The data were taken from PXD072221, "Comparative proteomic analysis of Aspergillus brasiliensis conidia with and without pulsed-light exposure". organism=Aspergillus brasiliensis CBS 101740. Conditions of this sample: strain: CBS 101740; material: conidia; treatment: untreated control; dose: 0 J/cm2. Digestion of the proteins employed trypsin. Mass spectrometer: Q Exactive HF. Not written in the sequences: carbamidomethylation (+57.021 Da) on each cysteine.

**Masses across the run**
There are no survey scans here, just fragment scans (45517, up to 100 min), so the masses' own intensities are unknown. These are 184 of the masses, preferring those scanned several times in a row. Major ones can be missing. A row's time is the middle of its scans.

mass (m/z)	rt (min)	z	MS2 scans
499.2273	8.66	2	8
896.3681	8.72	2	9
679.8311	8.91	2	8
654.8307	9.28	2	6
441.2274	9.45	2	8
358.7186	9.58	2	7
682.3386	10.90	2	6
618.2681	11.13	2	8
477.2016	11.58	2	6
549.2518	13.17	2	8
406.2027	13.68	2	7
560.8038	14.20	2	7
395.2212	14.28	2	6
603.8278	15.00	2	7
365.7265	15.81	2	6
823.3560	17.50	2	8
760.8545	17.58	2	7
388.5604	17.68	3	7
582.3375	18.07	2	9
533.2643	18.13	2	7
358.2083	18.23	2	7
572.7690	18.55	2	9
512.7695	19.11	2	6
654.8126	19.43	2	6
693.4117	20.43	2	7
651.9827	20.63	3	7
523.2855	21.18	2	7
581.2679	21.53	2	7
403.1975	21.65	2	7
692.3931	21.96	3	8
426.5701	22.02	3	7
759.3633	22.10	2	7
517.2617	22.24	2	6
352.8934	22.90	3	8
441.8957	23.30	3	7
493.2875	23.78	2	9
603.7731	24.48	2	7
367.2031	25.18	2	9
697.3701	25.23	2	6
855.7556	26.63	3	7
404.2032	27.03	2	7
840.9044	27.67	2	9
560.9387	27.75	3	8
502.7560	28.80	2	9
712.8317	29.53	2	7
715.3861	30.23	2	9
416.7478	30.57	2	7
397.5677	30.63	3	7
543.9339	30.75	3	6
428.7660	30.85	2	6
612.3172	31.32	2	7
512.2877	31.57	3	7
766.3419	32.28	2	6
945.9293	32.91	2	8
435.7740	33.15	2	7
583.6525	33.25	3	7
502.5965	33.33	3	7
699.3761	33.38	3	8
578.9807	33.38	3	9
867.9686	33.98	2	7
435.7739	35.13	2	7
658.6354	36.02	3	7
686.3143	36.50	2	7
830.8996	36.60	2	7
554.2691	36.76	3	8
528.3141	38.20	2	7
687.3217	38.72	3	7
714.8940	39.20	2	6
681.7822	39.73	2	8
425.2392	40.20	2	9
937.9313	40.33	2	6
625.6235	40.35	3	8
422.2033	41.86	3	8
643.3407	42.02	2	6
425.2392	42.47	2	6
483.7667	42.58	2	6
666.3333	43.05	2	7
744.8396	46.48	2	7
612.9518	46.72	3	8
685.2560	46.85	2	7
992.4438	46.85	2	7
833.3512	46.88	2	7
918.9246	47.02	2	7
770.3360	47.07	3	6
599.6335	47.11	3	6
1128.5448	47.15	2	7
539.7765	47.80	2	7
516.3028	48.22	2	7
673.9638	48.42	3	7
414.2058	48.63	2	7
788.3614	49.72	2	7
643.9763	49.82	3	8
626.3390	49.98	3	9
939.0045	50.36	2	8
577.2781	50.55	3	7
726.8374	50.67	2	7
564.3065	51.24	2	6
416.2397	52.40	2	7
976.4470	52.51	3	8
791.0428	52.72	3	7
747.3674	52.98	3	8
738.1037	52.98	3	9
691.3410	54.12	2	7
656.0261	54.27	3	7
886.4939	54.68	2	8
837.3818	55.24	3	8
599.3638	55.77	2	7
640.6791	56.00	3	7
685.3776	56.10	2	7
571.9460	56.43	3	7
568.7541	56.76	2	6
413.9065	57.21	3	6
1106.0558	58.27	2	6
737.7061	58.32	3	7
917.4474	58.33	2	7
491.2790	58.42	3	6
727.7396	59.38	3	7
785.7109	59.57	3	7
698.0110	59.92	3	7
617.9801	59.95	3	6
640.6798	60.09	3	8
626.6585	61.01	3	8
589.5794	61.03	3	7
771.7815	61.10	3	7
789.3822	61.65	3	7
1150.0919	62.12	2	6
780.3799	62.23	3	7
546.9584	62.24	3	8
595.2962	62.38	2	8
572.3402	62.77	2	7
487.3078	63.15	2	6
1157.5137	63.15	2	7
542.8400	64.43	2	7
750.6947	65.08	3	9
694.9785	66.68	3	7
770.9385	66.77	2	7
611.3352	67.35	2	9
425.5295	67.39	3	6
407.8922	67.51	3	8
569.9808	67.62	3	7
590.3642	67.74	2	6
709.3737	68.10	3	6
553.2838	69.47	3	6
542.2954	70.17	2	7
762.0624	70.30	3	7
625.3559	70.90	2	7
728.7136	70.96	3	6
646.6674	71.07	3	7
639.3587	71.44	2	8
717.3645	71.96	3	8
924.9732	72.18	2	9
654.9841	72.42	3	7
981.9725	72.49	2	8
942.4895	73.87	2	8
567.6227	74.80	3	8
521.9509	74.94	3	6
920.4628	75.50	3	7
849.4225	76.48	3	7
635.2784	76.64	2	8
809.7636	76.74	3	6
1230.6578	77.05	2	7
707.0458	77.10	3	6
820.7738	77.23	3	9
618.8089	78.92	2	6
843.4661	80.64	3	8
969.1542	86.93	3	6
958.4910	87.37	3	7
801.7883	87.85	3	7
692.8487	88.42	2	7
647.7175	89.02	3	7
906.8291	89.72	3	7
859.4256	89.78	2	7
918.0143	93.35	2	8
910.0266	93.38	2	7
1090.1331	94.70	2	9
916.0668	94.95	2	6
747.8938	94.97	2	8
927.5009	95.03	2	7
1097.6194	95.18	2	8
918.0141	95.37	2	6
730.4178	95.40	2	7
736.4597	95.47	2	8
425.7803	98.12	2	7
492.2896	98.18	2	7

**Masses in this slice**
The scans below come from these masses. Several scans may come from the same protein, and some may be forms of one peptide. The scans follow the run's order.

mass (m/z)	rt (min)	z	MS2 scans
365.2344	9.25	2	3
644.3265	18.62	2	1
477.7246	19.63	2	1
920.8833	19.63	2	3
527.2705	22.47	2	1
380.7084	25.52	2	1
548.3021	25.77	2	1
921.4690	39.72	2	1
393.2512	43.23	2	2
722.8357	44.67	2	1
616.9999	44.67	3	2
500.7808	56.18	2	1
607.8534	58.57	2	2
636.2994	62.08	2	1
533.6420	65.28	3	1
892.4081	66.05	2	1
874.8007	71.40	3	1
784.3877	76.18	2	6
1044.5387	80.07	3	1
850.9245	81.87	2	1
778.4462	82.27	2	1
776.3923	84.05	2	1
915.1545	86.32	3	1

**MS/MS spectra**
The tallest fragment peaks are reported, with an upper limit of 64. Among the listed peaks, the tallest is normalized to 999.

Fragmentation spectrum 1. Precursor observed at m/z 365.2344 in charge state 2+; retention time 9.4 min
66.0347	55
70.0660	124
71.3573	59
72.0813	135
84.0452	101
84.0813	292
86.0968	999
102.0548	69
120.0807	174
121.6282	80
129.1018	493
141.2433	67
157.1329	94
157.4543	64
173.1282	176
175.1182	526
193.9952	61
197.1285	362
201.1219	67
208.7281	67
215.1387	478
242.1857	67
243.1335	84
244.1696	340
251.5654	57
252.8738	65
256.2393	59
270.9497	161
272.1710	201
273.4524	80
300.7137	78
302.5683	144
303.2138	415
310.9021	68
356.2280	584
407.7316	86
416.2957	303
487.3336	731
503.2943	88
Peptide call: no confident match

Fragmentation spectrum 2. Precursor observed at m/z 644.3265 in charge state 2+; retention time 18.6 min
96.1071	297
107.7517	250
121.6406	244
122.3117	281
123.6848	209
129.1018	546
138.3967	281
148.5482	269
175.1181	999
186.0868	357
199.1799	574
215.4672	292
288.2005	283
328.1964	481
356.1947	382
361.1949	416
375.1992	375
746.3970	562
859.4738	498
Peptide call: ANNELGWKAER 90%
From: UDP-glucose 4-epimerase (ASPBRDRAFT_190464, A0A1L9UZN8)
What each peak is: 175.1181 = y1, 186.0868 = b2, 375.1992 = y3, 746.3970 = y6, 859.4738 = y7

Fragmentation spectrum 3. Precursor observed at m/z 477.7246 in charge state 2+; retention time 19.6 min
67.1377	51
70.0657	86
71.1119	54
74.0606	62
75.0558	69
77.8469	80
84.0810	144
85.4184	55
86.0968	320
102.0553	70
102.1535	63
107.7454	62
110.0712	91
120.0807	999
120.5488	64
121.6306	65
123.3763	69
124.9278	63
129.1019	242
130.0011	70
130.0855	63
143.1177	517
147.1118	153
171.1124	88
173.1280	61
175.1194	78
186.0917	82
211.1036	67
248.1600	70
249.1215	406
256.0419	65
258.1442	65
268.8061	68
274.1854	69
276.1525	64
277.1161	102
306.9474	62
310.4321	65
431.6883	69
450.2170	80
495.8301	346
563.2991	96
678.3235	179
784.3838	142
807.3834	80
Peptide call: FEDLSSEK 99%
From: T-complex protein 1 subunit epsilon (ASPBRDRAFT_36852, A0A1L9V1G1)
What each peak is: 84.0810 = imm K-NH3, 86.0968 = imm L/I, 102.0553 = imm E, 120.0807 = imm F, 129.1019 = y1-H2O, 130.0855 = y1-NH3, 147.1118 = y1, 249.1215 = a2, 258.1442 = y2-H2O, 276.1525 = y2, 277.1161 = b2, 450.2170 = y4, 563.2991 = y5, 678.3235 = y6

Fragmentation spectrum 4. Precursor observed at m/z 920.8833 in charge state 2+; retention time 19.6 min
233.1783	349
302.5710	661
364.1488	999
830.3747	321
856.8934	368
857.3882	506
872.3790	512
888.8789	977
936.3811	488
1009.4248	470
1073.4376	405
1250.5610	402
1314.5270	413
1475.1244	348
Peptide call: DFTVSAM[+15.9949]HGDM[+15.9949]EQGQR 60%; or none of these 40%
From: RNA helicase (ASPBRDRAFT_378472, A0A1L9UVV3), if the peptide is right
What each peak is: 364.1488 = b3, 888.8789 = parent-CH4SO²⁺, 936.3811 = y8, 1073.4376 = y9

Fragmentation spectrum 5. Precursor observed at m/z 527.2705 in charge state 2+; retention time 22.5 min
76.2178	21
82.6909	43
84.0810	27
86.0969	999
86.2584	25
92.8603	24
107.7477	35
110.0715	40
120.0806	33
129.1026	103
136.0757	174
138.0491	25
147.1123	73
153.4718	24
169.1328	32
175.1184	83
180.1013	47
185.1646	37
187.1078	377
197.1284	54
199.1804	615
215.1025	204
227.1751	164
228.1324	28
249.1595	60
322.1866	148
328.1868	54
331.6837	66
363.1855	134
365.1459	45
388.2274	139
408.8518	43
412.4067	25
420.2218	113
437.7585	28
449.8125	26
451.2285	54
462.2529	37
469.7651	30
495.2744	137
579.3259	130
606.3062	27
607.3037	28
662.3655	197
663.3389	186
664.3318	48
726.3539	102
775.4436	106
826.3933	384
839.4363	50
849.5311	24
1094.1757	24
Peptide call: DVIM[+15.9949]KEFR 90%
From: RNA helicase (ASPBRDRAFT_378472, A0A1L9UVV3)
What each peak is: 84.0810 = imm K-NH3, 86.0969 = imm L/I, 120.0806 = imm F, 175.1184 = y1, 187.1078 = a2, 215.1025 = b2, 322.1866 = y2, 328.1868 = b3, 388.2274 = y6-CH4SO²⁺, 420.2218 = y6²⁺, 437.7585 = y7-CH4SO²⁺, 451.2285 = y3, 469.7651 = y7²⁺, 495.2744 = parent-CH4SO²⁺, 579.3259 = y4, 726.3539 = y5, 775.4436 = y6-CH4SO, 839.4363 = y6

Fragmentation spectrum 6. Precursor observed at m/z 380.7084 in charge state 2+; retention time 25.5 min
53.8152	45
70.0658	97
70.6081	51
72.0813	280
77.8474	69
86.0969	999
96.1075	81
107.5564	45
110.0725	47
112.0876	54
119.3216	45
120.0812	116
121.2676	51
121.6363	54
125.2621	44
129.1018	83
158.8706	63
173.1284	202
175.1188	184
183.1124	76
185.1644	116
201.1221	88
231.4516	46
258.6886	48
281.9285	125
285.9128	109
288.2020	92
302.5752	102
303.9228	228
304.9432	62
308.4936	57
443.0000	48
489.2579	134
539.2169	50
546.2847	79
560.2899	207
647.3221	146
Peptide call: LSAAGWR 95%
From: Prephenate dehydrogenase [NADP(+)] (ASPBRDRAFT_51846, A0A1L9UWX2)
What each peak is: 86.0969 = imm L/I, 112.0876 = imm R-NH3, 173.1284 = a2, 175.1188 = y1, 183.1124 = b2-H2O, 201.1221 = b2, 489.2579 = y4, 560.2899 = y5, 647.3221 = y6

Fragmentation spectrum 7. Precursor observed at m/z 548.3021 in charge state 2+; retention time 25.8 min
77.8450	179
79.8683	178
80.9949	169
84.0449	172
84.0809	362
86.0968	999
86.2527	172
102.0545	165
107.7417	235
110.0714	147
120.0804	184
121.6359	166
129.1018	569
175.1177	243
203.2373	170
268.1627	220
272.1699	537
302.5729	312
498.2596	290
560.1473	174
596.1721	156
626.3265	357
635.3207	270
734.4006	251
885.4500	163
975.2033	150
Peptide call: FTIVHPEPR 85%; or none of these 15%
From: Pre-mRNA-splicing factor CLF1 (ASPBRDRAFT_174903, A0A1L9UQF2)
What each peak is: 84.0449 = imm E-H2O, 86.0968 = imm L/I, 102.0545 = imm E, 110.0714 = imm H, 120.0804 = imm F, 175.1177 = y1, 272.1699 = y2, 498.2596 = y4, 635.3207 = y5

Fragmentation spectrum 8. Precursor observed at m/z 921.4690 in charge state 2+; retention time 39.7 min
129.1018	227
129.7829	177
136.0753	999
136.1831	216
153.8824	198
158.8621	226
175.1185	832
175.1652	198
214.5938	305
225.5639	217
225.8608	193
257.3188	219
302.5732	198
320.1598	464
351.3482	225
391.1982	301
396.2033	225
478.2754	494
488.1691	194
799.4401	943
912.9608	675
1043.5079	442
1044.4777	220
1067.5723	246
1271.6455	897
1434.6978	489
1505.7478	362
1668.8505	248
Peptide call: GVYAYGFERPSAIQQR 90%
From: RNA helicase (ASPBRDRAFT_378472, A0A1L9UVV3)
What each peak is: 129.1018 = a2, 136.0753 = imm Y, 175.1185 = y1, 320.1598 = b3, 391.1982 = b4, 478.2754 = y8²⁺, 799.4401 = y7, 912.9608 = parent-NH3²⁺, 1271.6455 = y11-NH3, 1434.6978 = y12-NH3, 1505.7478 = y13-NH3

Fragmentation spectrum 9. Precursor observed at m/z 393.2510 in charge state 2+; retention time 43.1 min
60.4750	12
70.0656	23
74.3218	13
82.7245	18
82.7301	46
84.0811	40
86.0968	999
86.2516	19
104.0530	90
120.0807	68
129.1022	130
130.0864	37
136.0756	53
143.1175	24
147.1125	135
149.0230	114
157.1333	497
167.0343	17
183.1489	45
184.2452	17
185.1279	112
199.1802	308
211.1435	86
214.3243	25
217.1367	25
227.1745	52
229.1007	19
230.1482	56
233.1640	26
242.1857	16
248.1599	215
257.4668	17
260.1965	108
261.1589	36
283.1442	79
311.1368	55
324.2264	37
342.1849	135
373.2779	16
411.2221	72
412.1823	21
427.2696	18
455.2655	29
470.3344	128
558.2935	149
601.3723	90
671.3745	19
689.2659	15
Peptide call: AIMPIIK 98%
From: RNA helicase (ASPBRDRAFT_378472, A0A1L9UVV3)
What each peak is: 70.0656 = imm P, 84.0811 = imm K-NH3, 86.0968 = imm L/I, 104.0530 = imm M, 129.1022 = y1-H2O, 130.0864 = y1-NH3, 147.1125 = y1, 157.1333 = a2, 183.1489 = internal PI-CO, 185.1279 = b2, 199.1802 = internal II-CO, 211.1435 = internal PI, 227.1745 = internal II, 229.1007 = internal MP, 242.1857 = y2-H2O, 260.1965 = y2, 324.2264 = internal PII, 342.1849 = internal IMP, 373.2779 = y3, 455.2655 = internal IMPI, 470.3344 = y4, 601.3723 = y5

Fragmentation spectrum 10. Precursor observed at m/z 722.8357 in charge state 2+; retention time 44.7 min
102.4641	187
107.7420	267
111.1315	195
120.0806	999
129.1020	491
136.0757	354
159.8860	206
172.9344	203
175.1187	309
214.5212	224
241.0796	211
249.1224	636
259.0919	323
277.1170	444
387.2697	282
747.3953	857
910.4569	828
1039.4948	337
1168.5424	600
Peptide call: FEEEYGTSDLVR 99%
From: Pre-mRNA-splicing factor CLF1 (ASPBRDRAFT_174903, A0A1L9UQF2)
What each peak is: 120.0806 = imm F, 136.0757 = imm Y, 175.1187 = y1, 241.0796 = internal EE-H2O, 249.1224 = a2, 259.0919 = internal EE, 277.1170 = b2, 387.2697 = y3, 747.3953 = y7, 910.4569 = y8, 1039.4948 = y9, 1168.5424 = y10

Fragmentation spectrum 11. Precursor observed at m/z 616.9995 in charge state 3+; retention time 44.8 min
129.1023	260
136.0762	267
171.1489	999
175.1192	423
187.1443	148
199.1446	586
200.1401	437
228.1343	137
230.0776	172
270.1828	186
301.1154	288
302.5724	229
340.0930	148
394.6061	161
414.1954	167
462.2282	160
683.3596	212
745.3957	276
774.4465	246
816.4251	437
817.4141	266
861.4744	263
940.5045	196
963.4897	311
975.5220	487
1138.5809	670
Peptide call: VVVADNLYNSSAEALKR 90%
From: UDP-glucose 4-epimerase (ASPBRDRAFT_190464, A0A1L9UZN8)
What each peak is: 136.0762 = imm Y, 171.1489 = a2, 175.1192 = y1, 199.1446 = b2, 200.1401 = y3-NH3²⁺, 228.1343 = internal NL, 230.0776 = internal DN, 270.1828 = internal VVA, 301.1154 = internal ADN, 414.1954 = internal ADNL, 683.3596 = y12²⁺, 774.4465 = y7, 817.4141 = y15-NH3²⁺, 861.4744 = y8, 975.5220 = y9, 1138.5809 = y10

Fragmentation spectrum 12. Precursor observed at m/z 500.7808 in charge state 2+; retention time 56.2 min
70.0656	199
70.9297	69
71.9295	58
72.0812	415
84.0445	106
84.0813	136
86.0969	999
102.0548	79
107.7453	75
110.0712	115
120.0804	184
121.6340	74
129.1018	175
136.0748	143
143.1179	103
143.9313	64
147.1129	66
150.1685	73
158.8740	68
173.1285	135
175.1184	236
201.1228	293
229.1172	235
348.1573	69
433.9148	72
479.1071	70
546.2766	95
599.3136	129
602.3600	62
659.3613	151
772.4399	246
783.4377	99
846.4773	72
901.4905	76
Peptide call: VELLNAWR 85%; or none of these 15%
From: Pre-mRNA-splicing factor CLF1 (ASPBRDRAFT_174903, A0A1L9UQF2)
What each peak is: 72.0812 = imm V, 84.0445 = imm E-H2O, 86.0969 = imm L/I, 102.0548 = imm E, 175.1184 = y1, 201.1228 = a2, 229.1172 = b2, 546.2766 = y4, 659.3613 = y5, 772.4399 = y6, 901.4905 = y7

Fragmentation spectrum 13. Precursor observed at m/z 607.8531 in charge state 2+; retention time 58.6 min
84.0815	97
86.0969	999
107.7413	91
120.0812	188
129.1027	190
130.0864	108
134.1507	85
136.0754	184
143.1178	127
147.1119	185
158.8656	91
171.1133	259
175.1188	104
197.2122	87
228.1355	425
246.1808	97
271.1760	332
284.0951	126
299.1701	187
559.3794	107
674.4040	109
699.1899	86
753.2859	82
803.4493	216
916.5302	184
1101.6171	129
Peptide call: LGGALEDSLLVK 99%
From: T-complex protein 1 subunit epsilon (ASPBRDRAFT_36852, A0A1L9V1G1)
What each peak is: 84.0815 = imm K-NH3, 86.0969 = imm L/I, 129.1027 = y1-H2O, 130.0864 = y1-NH3, 143.1178 = a2, 147.1119 = y1, 171.1133 = b2, 228.1355 = b3, 246.1808 = y2, 271.1760 = a4, 299.1701 = b4, 559.3794 = y5, 674.4040 = y6, 803.4493 = y7, 916.5302 = y8, 1101.6171 = y11

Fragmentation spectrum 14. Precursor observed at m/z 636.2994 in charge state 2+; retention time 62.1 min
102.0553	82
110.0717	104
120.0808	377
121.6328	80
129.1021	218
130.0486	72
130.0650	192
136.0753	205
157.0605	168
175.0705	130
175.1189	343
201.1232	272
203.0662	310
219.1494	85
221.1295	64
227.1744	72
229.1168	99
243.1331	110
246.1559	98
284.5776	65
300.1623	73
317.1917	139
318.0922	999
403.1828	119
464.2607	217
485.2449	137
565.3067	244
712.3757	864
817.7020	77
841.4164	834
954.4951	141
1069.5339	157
Peptide call: SDDLEFTFAAR 99%
From: Prephenate dehydrogenase [NADP(+)] (ASPBRDRAFT_51846, A0A1L9UWX2)
What each peak is: 102.0553 = imm E, 120.0808 = imm F, 175.0705 = a2, 175.1189 = y1, 201.1232 = internal DL-CO, 203.0662 = b2, 229.1168 = internal DL, 243.1331 = internal LE, 246.1559 = y2, 300.1623 = y3-NH3, 317.1917 = y3, 318.0922 = b3, 464.2607 = y4, 565.3067 = y5, 712.3757 = y6, 841.4164 = y7, 954.4951 = y8, 1069.5339 = y9

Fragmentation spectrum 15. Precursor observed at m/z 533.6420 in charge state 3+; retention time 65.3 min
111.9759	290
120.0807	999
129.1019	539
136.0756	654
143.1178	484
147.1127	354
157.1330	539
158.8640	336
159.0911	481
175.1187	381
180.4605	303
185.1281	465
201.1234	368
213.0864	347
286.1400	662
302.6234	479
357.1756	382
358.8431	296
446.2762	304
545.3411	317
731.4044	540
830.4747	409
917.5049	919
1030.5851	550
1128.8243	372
Peptide call: IAVDAVLSVADLERK 99%
From: T-complex protein 1 subunit epsilon (ASPBRDRAFT_36852, A0A1L9V1G1)
What each peak is: 129.1019 = y1-H2O, 147.1127 = y1, 157.1330 = a2, 185.1281 = b2, 286.1400 = internal AVD, 357.1756 = internal AVDA, 545.3411 = y4, 731.4044 = y6, 830.4747 = y7, 917.5049 = y8, 1030.5851 = y9

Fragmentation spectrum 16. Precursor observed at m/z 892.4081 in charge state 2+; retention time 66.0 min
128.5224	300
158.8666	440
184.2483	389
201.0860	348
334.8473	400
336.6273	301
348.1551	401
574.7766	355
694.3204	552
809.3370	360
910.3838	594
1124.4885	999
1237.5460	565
Peptide call: AEFAQLDVTDEAGFDR 90%
From: UDP-glucose 4-epimerase (ASPBRDRAFT_190464, A0A1L9UZN8)
What each peak is: 201.0860 = b2, 348.1551 = b3, 694.3204 = y6, 809.3370 = y7, 910.3838 = y8, 1124.4885 = y10, 1237.5460 = y11

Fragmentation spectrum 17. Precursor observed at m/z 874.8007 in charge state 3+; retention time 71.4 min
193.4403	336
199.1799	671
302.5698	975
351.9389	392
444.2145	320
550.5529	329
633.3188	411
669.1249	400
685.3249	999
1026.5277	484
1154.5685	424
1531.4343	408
Peptide call: IIASQIEKDDLIQQDILPYSYR isolated at M+1 60%; or none of these 40%
From: Nuclear localization protein (ASPBRDRAFT_521529, A0A1L9UQ70), if the peptide is right
What each peak is: 199.1799 = a2, 633.3188 = y10-NH3²⁺, 685.3249 = y5, 1026.5277 = y8, 1154.5685 = y9

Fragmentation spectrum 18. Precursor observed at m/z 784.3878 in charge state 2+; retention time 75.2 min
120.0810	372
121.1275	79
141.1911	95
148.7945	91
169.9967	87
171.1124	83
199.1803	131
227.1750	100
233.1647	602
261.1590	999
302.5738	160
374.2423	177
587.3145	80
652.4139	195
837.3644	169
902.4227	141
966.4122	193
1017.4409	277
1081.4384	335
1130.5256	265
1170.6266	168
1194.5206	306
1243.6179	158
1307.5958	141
Peptide call: LFILDEADEM[+15.9949]LSR 90%
From: RNA helicase (ASPBRDRAFT_378472, A0A1L9UVV3)
What each peak is: 120.0810 = imm F, 199.1803 = internal IL-CO, 227.1750 = internal IL, 233.1647 = a2, 261.1590 = b2, 374.2423 = b3, 587.3145 = y5-CH4SO, 837.3644 = y7, 966.4122 = y8, 1017.4409 = y9-CH4SO, 1081.4384 = y9, 1130.5256 = y10-CH4SO, 1194.5206 = y10, 1307.5958 = y11

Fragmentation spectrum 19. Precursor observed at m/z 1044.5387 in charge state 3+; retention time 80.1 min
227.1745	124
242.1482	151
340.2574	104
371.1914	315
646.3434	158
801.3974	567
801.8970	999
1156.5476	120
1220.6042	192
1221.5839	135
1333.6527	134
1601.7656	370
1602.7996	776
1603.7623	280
Peptide call: ILISPDGDITVTNDGATILGQM[+15.9949]EITNNVAK isolated at M+2 55%; or none of these 45%
From: T-complex protein 1 subunit epsilon (ASPBRDRAFT_36852, A0A1L9V1G1), if the peptide is right
What each peak is: 227.1745 = b2, 340.2574 = b3, 646.3434 = y6, 801.3974 = y15-NH3²⁺, 801.8970 = y15-NH3²⁺ iso1, 1220.6042 = y11, 1333.6527 = y12

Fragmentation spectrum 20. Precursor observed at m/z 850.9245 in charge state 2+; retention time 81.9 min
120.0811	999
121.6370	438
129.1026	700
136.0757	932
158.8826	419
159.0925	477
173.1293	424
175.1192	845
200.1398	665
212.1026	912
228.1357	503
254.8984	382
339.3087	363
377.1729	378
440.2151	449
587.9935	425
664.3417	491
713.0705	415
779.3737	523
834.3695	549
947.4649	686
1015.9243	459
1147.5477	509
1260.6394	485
Peptide call: NPDLLEAALDTAVDDK isolated at M+1 90%
From: Prephenate dehydrogenase [NADP(+)] (ASPBRDRAFT_51846, A0A1L9UWX2)
What each peak is: 129.1026 = y1-H2O, 212.1026 = b2, 377.1729 = y3, 440.2151 = b4, 664.3417 = b6-H2O, 947.4649 = y9, 1147.5477 = y11, 1260.6394 = y12

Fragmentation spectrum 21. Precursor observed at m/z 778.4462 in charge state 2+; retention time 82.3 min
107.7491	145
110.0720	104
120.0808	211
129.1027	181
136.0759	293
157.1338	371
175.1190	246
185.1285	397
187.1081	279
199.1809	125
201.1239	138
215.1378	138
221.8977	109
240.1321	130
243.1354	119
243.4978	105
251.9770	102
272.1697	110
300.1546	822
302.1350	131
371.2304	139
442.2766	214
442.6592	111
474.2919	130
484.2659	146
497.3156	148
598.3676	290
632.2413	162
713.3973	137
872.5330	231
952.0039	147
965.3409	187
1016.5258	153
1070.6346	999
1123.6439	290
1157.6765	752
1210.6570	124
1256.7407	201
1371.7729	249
Peptide call: ALDVSPTSVVLWIR 90%
From: Pre-mRNA-splicing factor CLF1 (ASPBRDRAFT_174903, A0A1L9UQF2)
What each peak is: 157.1338 = a2, 175.1190 = y1, 185.1285 = b2, 187.1081 = internal VS, 300.1546 = b3, 302.1350 = internal DVS, 872.5330 = y7, 1070.6346 = y9, 1157.6765 = y10, 1256.7407 = y11, 1371.7729 = y12

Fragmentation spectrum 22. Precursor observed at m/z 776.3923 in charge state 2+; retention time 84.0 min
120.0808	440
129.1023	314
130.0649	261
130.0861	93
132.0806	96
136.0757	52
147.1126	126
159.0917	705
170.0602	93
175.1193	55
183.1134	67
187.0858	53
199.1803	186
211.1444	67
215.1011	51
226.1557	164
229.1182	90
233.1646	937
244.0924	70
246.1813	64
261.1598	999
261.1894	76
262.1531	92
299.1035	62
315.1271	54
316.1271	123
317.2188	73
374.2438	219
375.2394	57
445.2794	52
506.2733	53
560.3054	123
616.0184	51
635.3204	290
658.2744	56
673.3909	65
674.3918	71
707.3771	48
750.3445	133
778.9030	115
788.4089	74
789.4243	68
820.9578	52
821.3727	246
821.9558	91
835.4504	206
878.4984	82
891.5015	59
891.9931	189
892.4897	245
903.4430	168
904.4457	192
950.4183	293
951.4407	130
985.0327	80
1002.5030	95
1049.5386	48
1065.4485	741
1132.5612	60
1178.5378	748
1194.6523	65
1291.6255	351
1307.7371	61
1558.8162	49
Compared with scan 18, the neutral mass is about 15.99 Da lighter. Recurring here: scan 18's b2 and b3. Moved by the same mass: scan 18's y7 to 821.3727, y8 to 950.4183, y9 to 1065.4485, y10 to 1178.5378, y11 to 1291.6255.
Peptide call: LFILDEADEMLSR 99%
From: RNA helicase (ASPBRDRAFT_378472, A0A1L9UVV3)
What each peak is: 120.0808 = imm F, 175.1193 = y1, 229.1182 = internal LD, 233.1646 = a2, 261.1598 = b2, 262.1531 = y2, 374.2438 = b3, 375.2394 = y3, 506.2733 = y4, 635.3204 = y5, 750.3445 = y6, 821.3727 = y7, 950.4183 = y8, 1065.4485 = y9, 1178.5378 = y10, 1291.6255 = y11

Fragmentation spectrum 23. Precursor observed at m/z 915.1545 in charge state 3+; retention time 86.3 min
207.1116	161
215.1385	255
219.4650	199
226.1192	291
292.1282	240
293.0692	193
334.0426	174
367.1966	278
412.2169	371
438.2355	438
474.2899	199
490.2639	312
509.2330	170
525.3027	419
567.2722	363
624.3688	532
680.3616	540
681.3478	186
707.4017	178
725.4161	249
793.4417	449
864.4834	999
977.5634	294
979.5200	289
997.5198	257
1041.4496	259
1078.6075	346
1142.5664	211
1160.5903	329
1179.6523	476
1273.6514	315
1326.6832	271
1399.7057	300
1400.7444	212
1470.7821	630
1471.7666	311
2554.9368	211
Peptide call: PAGSVLVTGGTGYIGSFTTLALLEAGYK 99%
From: UDP-glucose 4-epimerase (ASPBRDRAFT_190464, A0A1L9UZN8)
What each peak is: 215.1385 = internal TL, 226.1192 = b3, 292.1282 = internal GSF, 367.1966 = y3, 412.2169 = b5, 438.2355 = y4, 525.3027 = b6, 567.2722 = y5, 624.3688 = b7, 680.3616 = y6, 707.4017 = b8-H2O, 725.4161 = b8, 793.4417 = y7, 864.4834 = y8, 977.5634 = y9, 979.5200 = b12-H2O, 997.5198 = b12, 1078.6075 = y10, 1142.5664 = b13-H2O, 1160.5903 = b13, 1179.6523 = y11, 1399.7057 = b16-H2O, 1470.7821 = y14

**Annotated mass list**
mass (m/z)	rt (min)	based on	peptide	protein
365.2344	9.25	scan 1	unknown	-
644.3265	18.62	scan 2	ANNELGWKAER	UDP-glucose 4-epimerase (A0A1L9UZN8)
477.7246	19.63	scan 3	FEDLSSEK	T-complex protein 1 subunit epsilon (A0A1L9V1G1)
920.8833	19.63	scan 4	DFTVSAM[+15.9949]HGDM[+15.9949]EQGQR (uncertain)	RNA helicase (A0A1L9UVV3), if the peptide is right
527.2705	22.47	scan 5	DVIM[+15.9949]KEFR	RNA helicase (A0A1L9UVV3)
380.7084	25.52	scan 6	LSAAGWR	Prephenate dehydrogenase [NADP(+)] (A0A1L9UWX2)
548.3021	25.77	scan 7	FTIVHPEPR	Pre-mRNA-splicing factor CLF1 (A0A1L9UQF2)
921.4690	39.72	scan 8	GVYAYGFERPSAIQQR	RNA helicase (A0A1L9UVV3)
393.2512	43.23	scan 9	AIMPIIK	RNA helicase (A0A1L9UVV3)
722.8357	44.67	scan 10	FEEEYGTSDLVR	Pre-mRNA-splicing factor CLF1 (A0A1L9UQF2)
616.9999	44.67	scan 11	VVVADNLYNSSAEALKR	UDP-glucose 4-epimerase (A0A1L9UZN8)
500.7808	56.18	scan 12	VELLNAWR	Pre-mRNA-splicing factor CLF1 (A0A1L9UQF2)
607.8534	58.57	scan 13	LGGALEDSLLVK	T-complex protein 1 subunit epsilon (A0A1L9V1G1)
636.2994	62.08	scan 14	SDDLEFTFAAR	Prephenate dehydrogenase [NADP(+)] (A0A1L9UWX2)
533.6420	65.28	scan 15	IAVDAVLSVADLERK	T-complex protein 1 subunit epsilon (A0A1L9V1G1)
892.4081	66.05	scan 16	AEFAQLDVTDEAGFDR	UDP-glucose 4-epimerase (A0A1L9UZN8)
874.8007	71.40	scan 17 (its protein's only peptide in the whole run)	IIASQIEKDDLIQQDILPYSYR isolated at M+1 (uncertain)	Nuclear localization protein (A0A1L9UQ70), if the peptide is right (rests on one peptide)
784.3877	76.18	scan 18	LFILDEADEM[+15.9949]LSR	RNA helicase (A0A1L9UVV3)
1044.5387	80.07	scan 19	ILISPDGDITVTNDGATILGQM[+15.9949]EITNNVAK isolated at M+2 (uncertain)	T-complex protein 1 subunit epsilon (A0A1L9V1G1), if the peptide is right
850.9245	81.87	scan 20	NPDLLEAALDTAVDDK isolated at M+1	Prephenate dehydrogenase [NADP(+)] (A0A1L9UWX2)
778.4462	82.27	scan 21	ALDVSPTSVVLWIR	Pre-mRNA-splicing factor CLF1 (A0A1L9UQF2)
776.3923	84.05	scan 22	LFILDEADEMLSR	RNA helicase (A0A1L9UVV3)
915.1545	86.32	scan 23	PAGSVLVTGGTGYIGSFTTLALLEAGYK	UDP-glucose 4-epimerase (A0A1L9UZN8)

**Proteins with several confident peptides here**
- Scans 2, 11, 16 and 23: 4 peptides of UDP-glucose 4-epimerase (ASPBRDRAFT_190464, A0A1L9UZN8). These scans cover residues 2-46, 55-70 and 327-337 of its 371 residues.
- Scans 3, 13 and 15: 3 peptides of T-complex protein 1 subunit epsilon (ASPBRDRAFT_36852, A0A1L9V1G1). These scans cover residues 193-207, 220-231 and 350-357 of its 548 residues. Scan 19 may belong here too.
- Scans 5, 8, 9, 18 and 22: 4 peptides of RNA helicase (ASPBRDRAFT_378472, A0A1L9UVV3). These scans cover residues 39-61, 136-148 and 270-277 of its 364 residues. Scan 4 may belong here too.
- Scans 6, 14 and 20: 3 peptides of Prephenate dehydrogenase [NADP(+)] (ASPBRDRAFT_51846, A0A1L9UWX2). These scans cover residues 26-32, 354-369 and 373-383 of its 435 residues.
- Scans 7, 10, 12 and 21: 4 peptides of Pre-mRNA-splicing factor CLF1 (ASPBRDRAFT_174903, A0A1L9UQF2). These scans cover residues 98-111, 199-207, 215-226 and 597-604 of its 677 residues.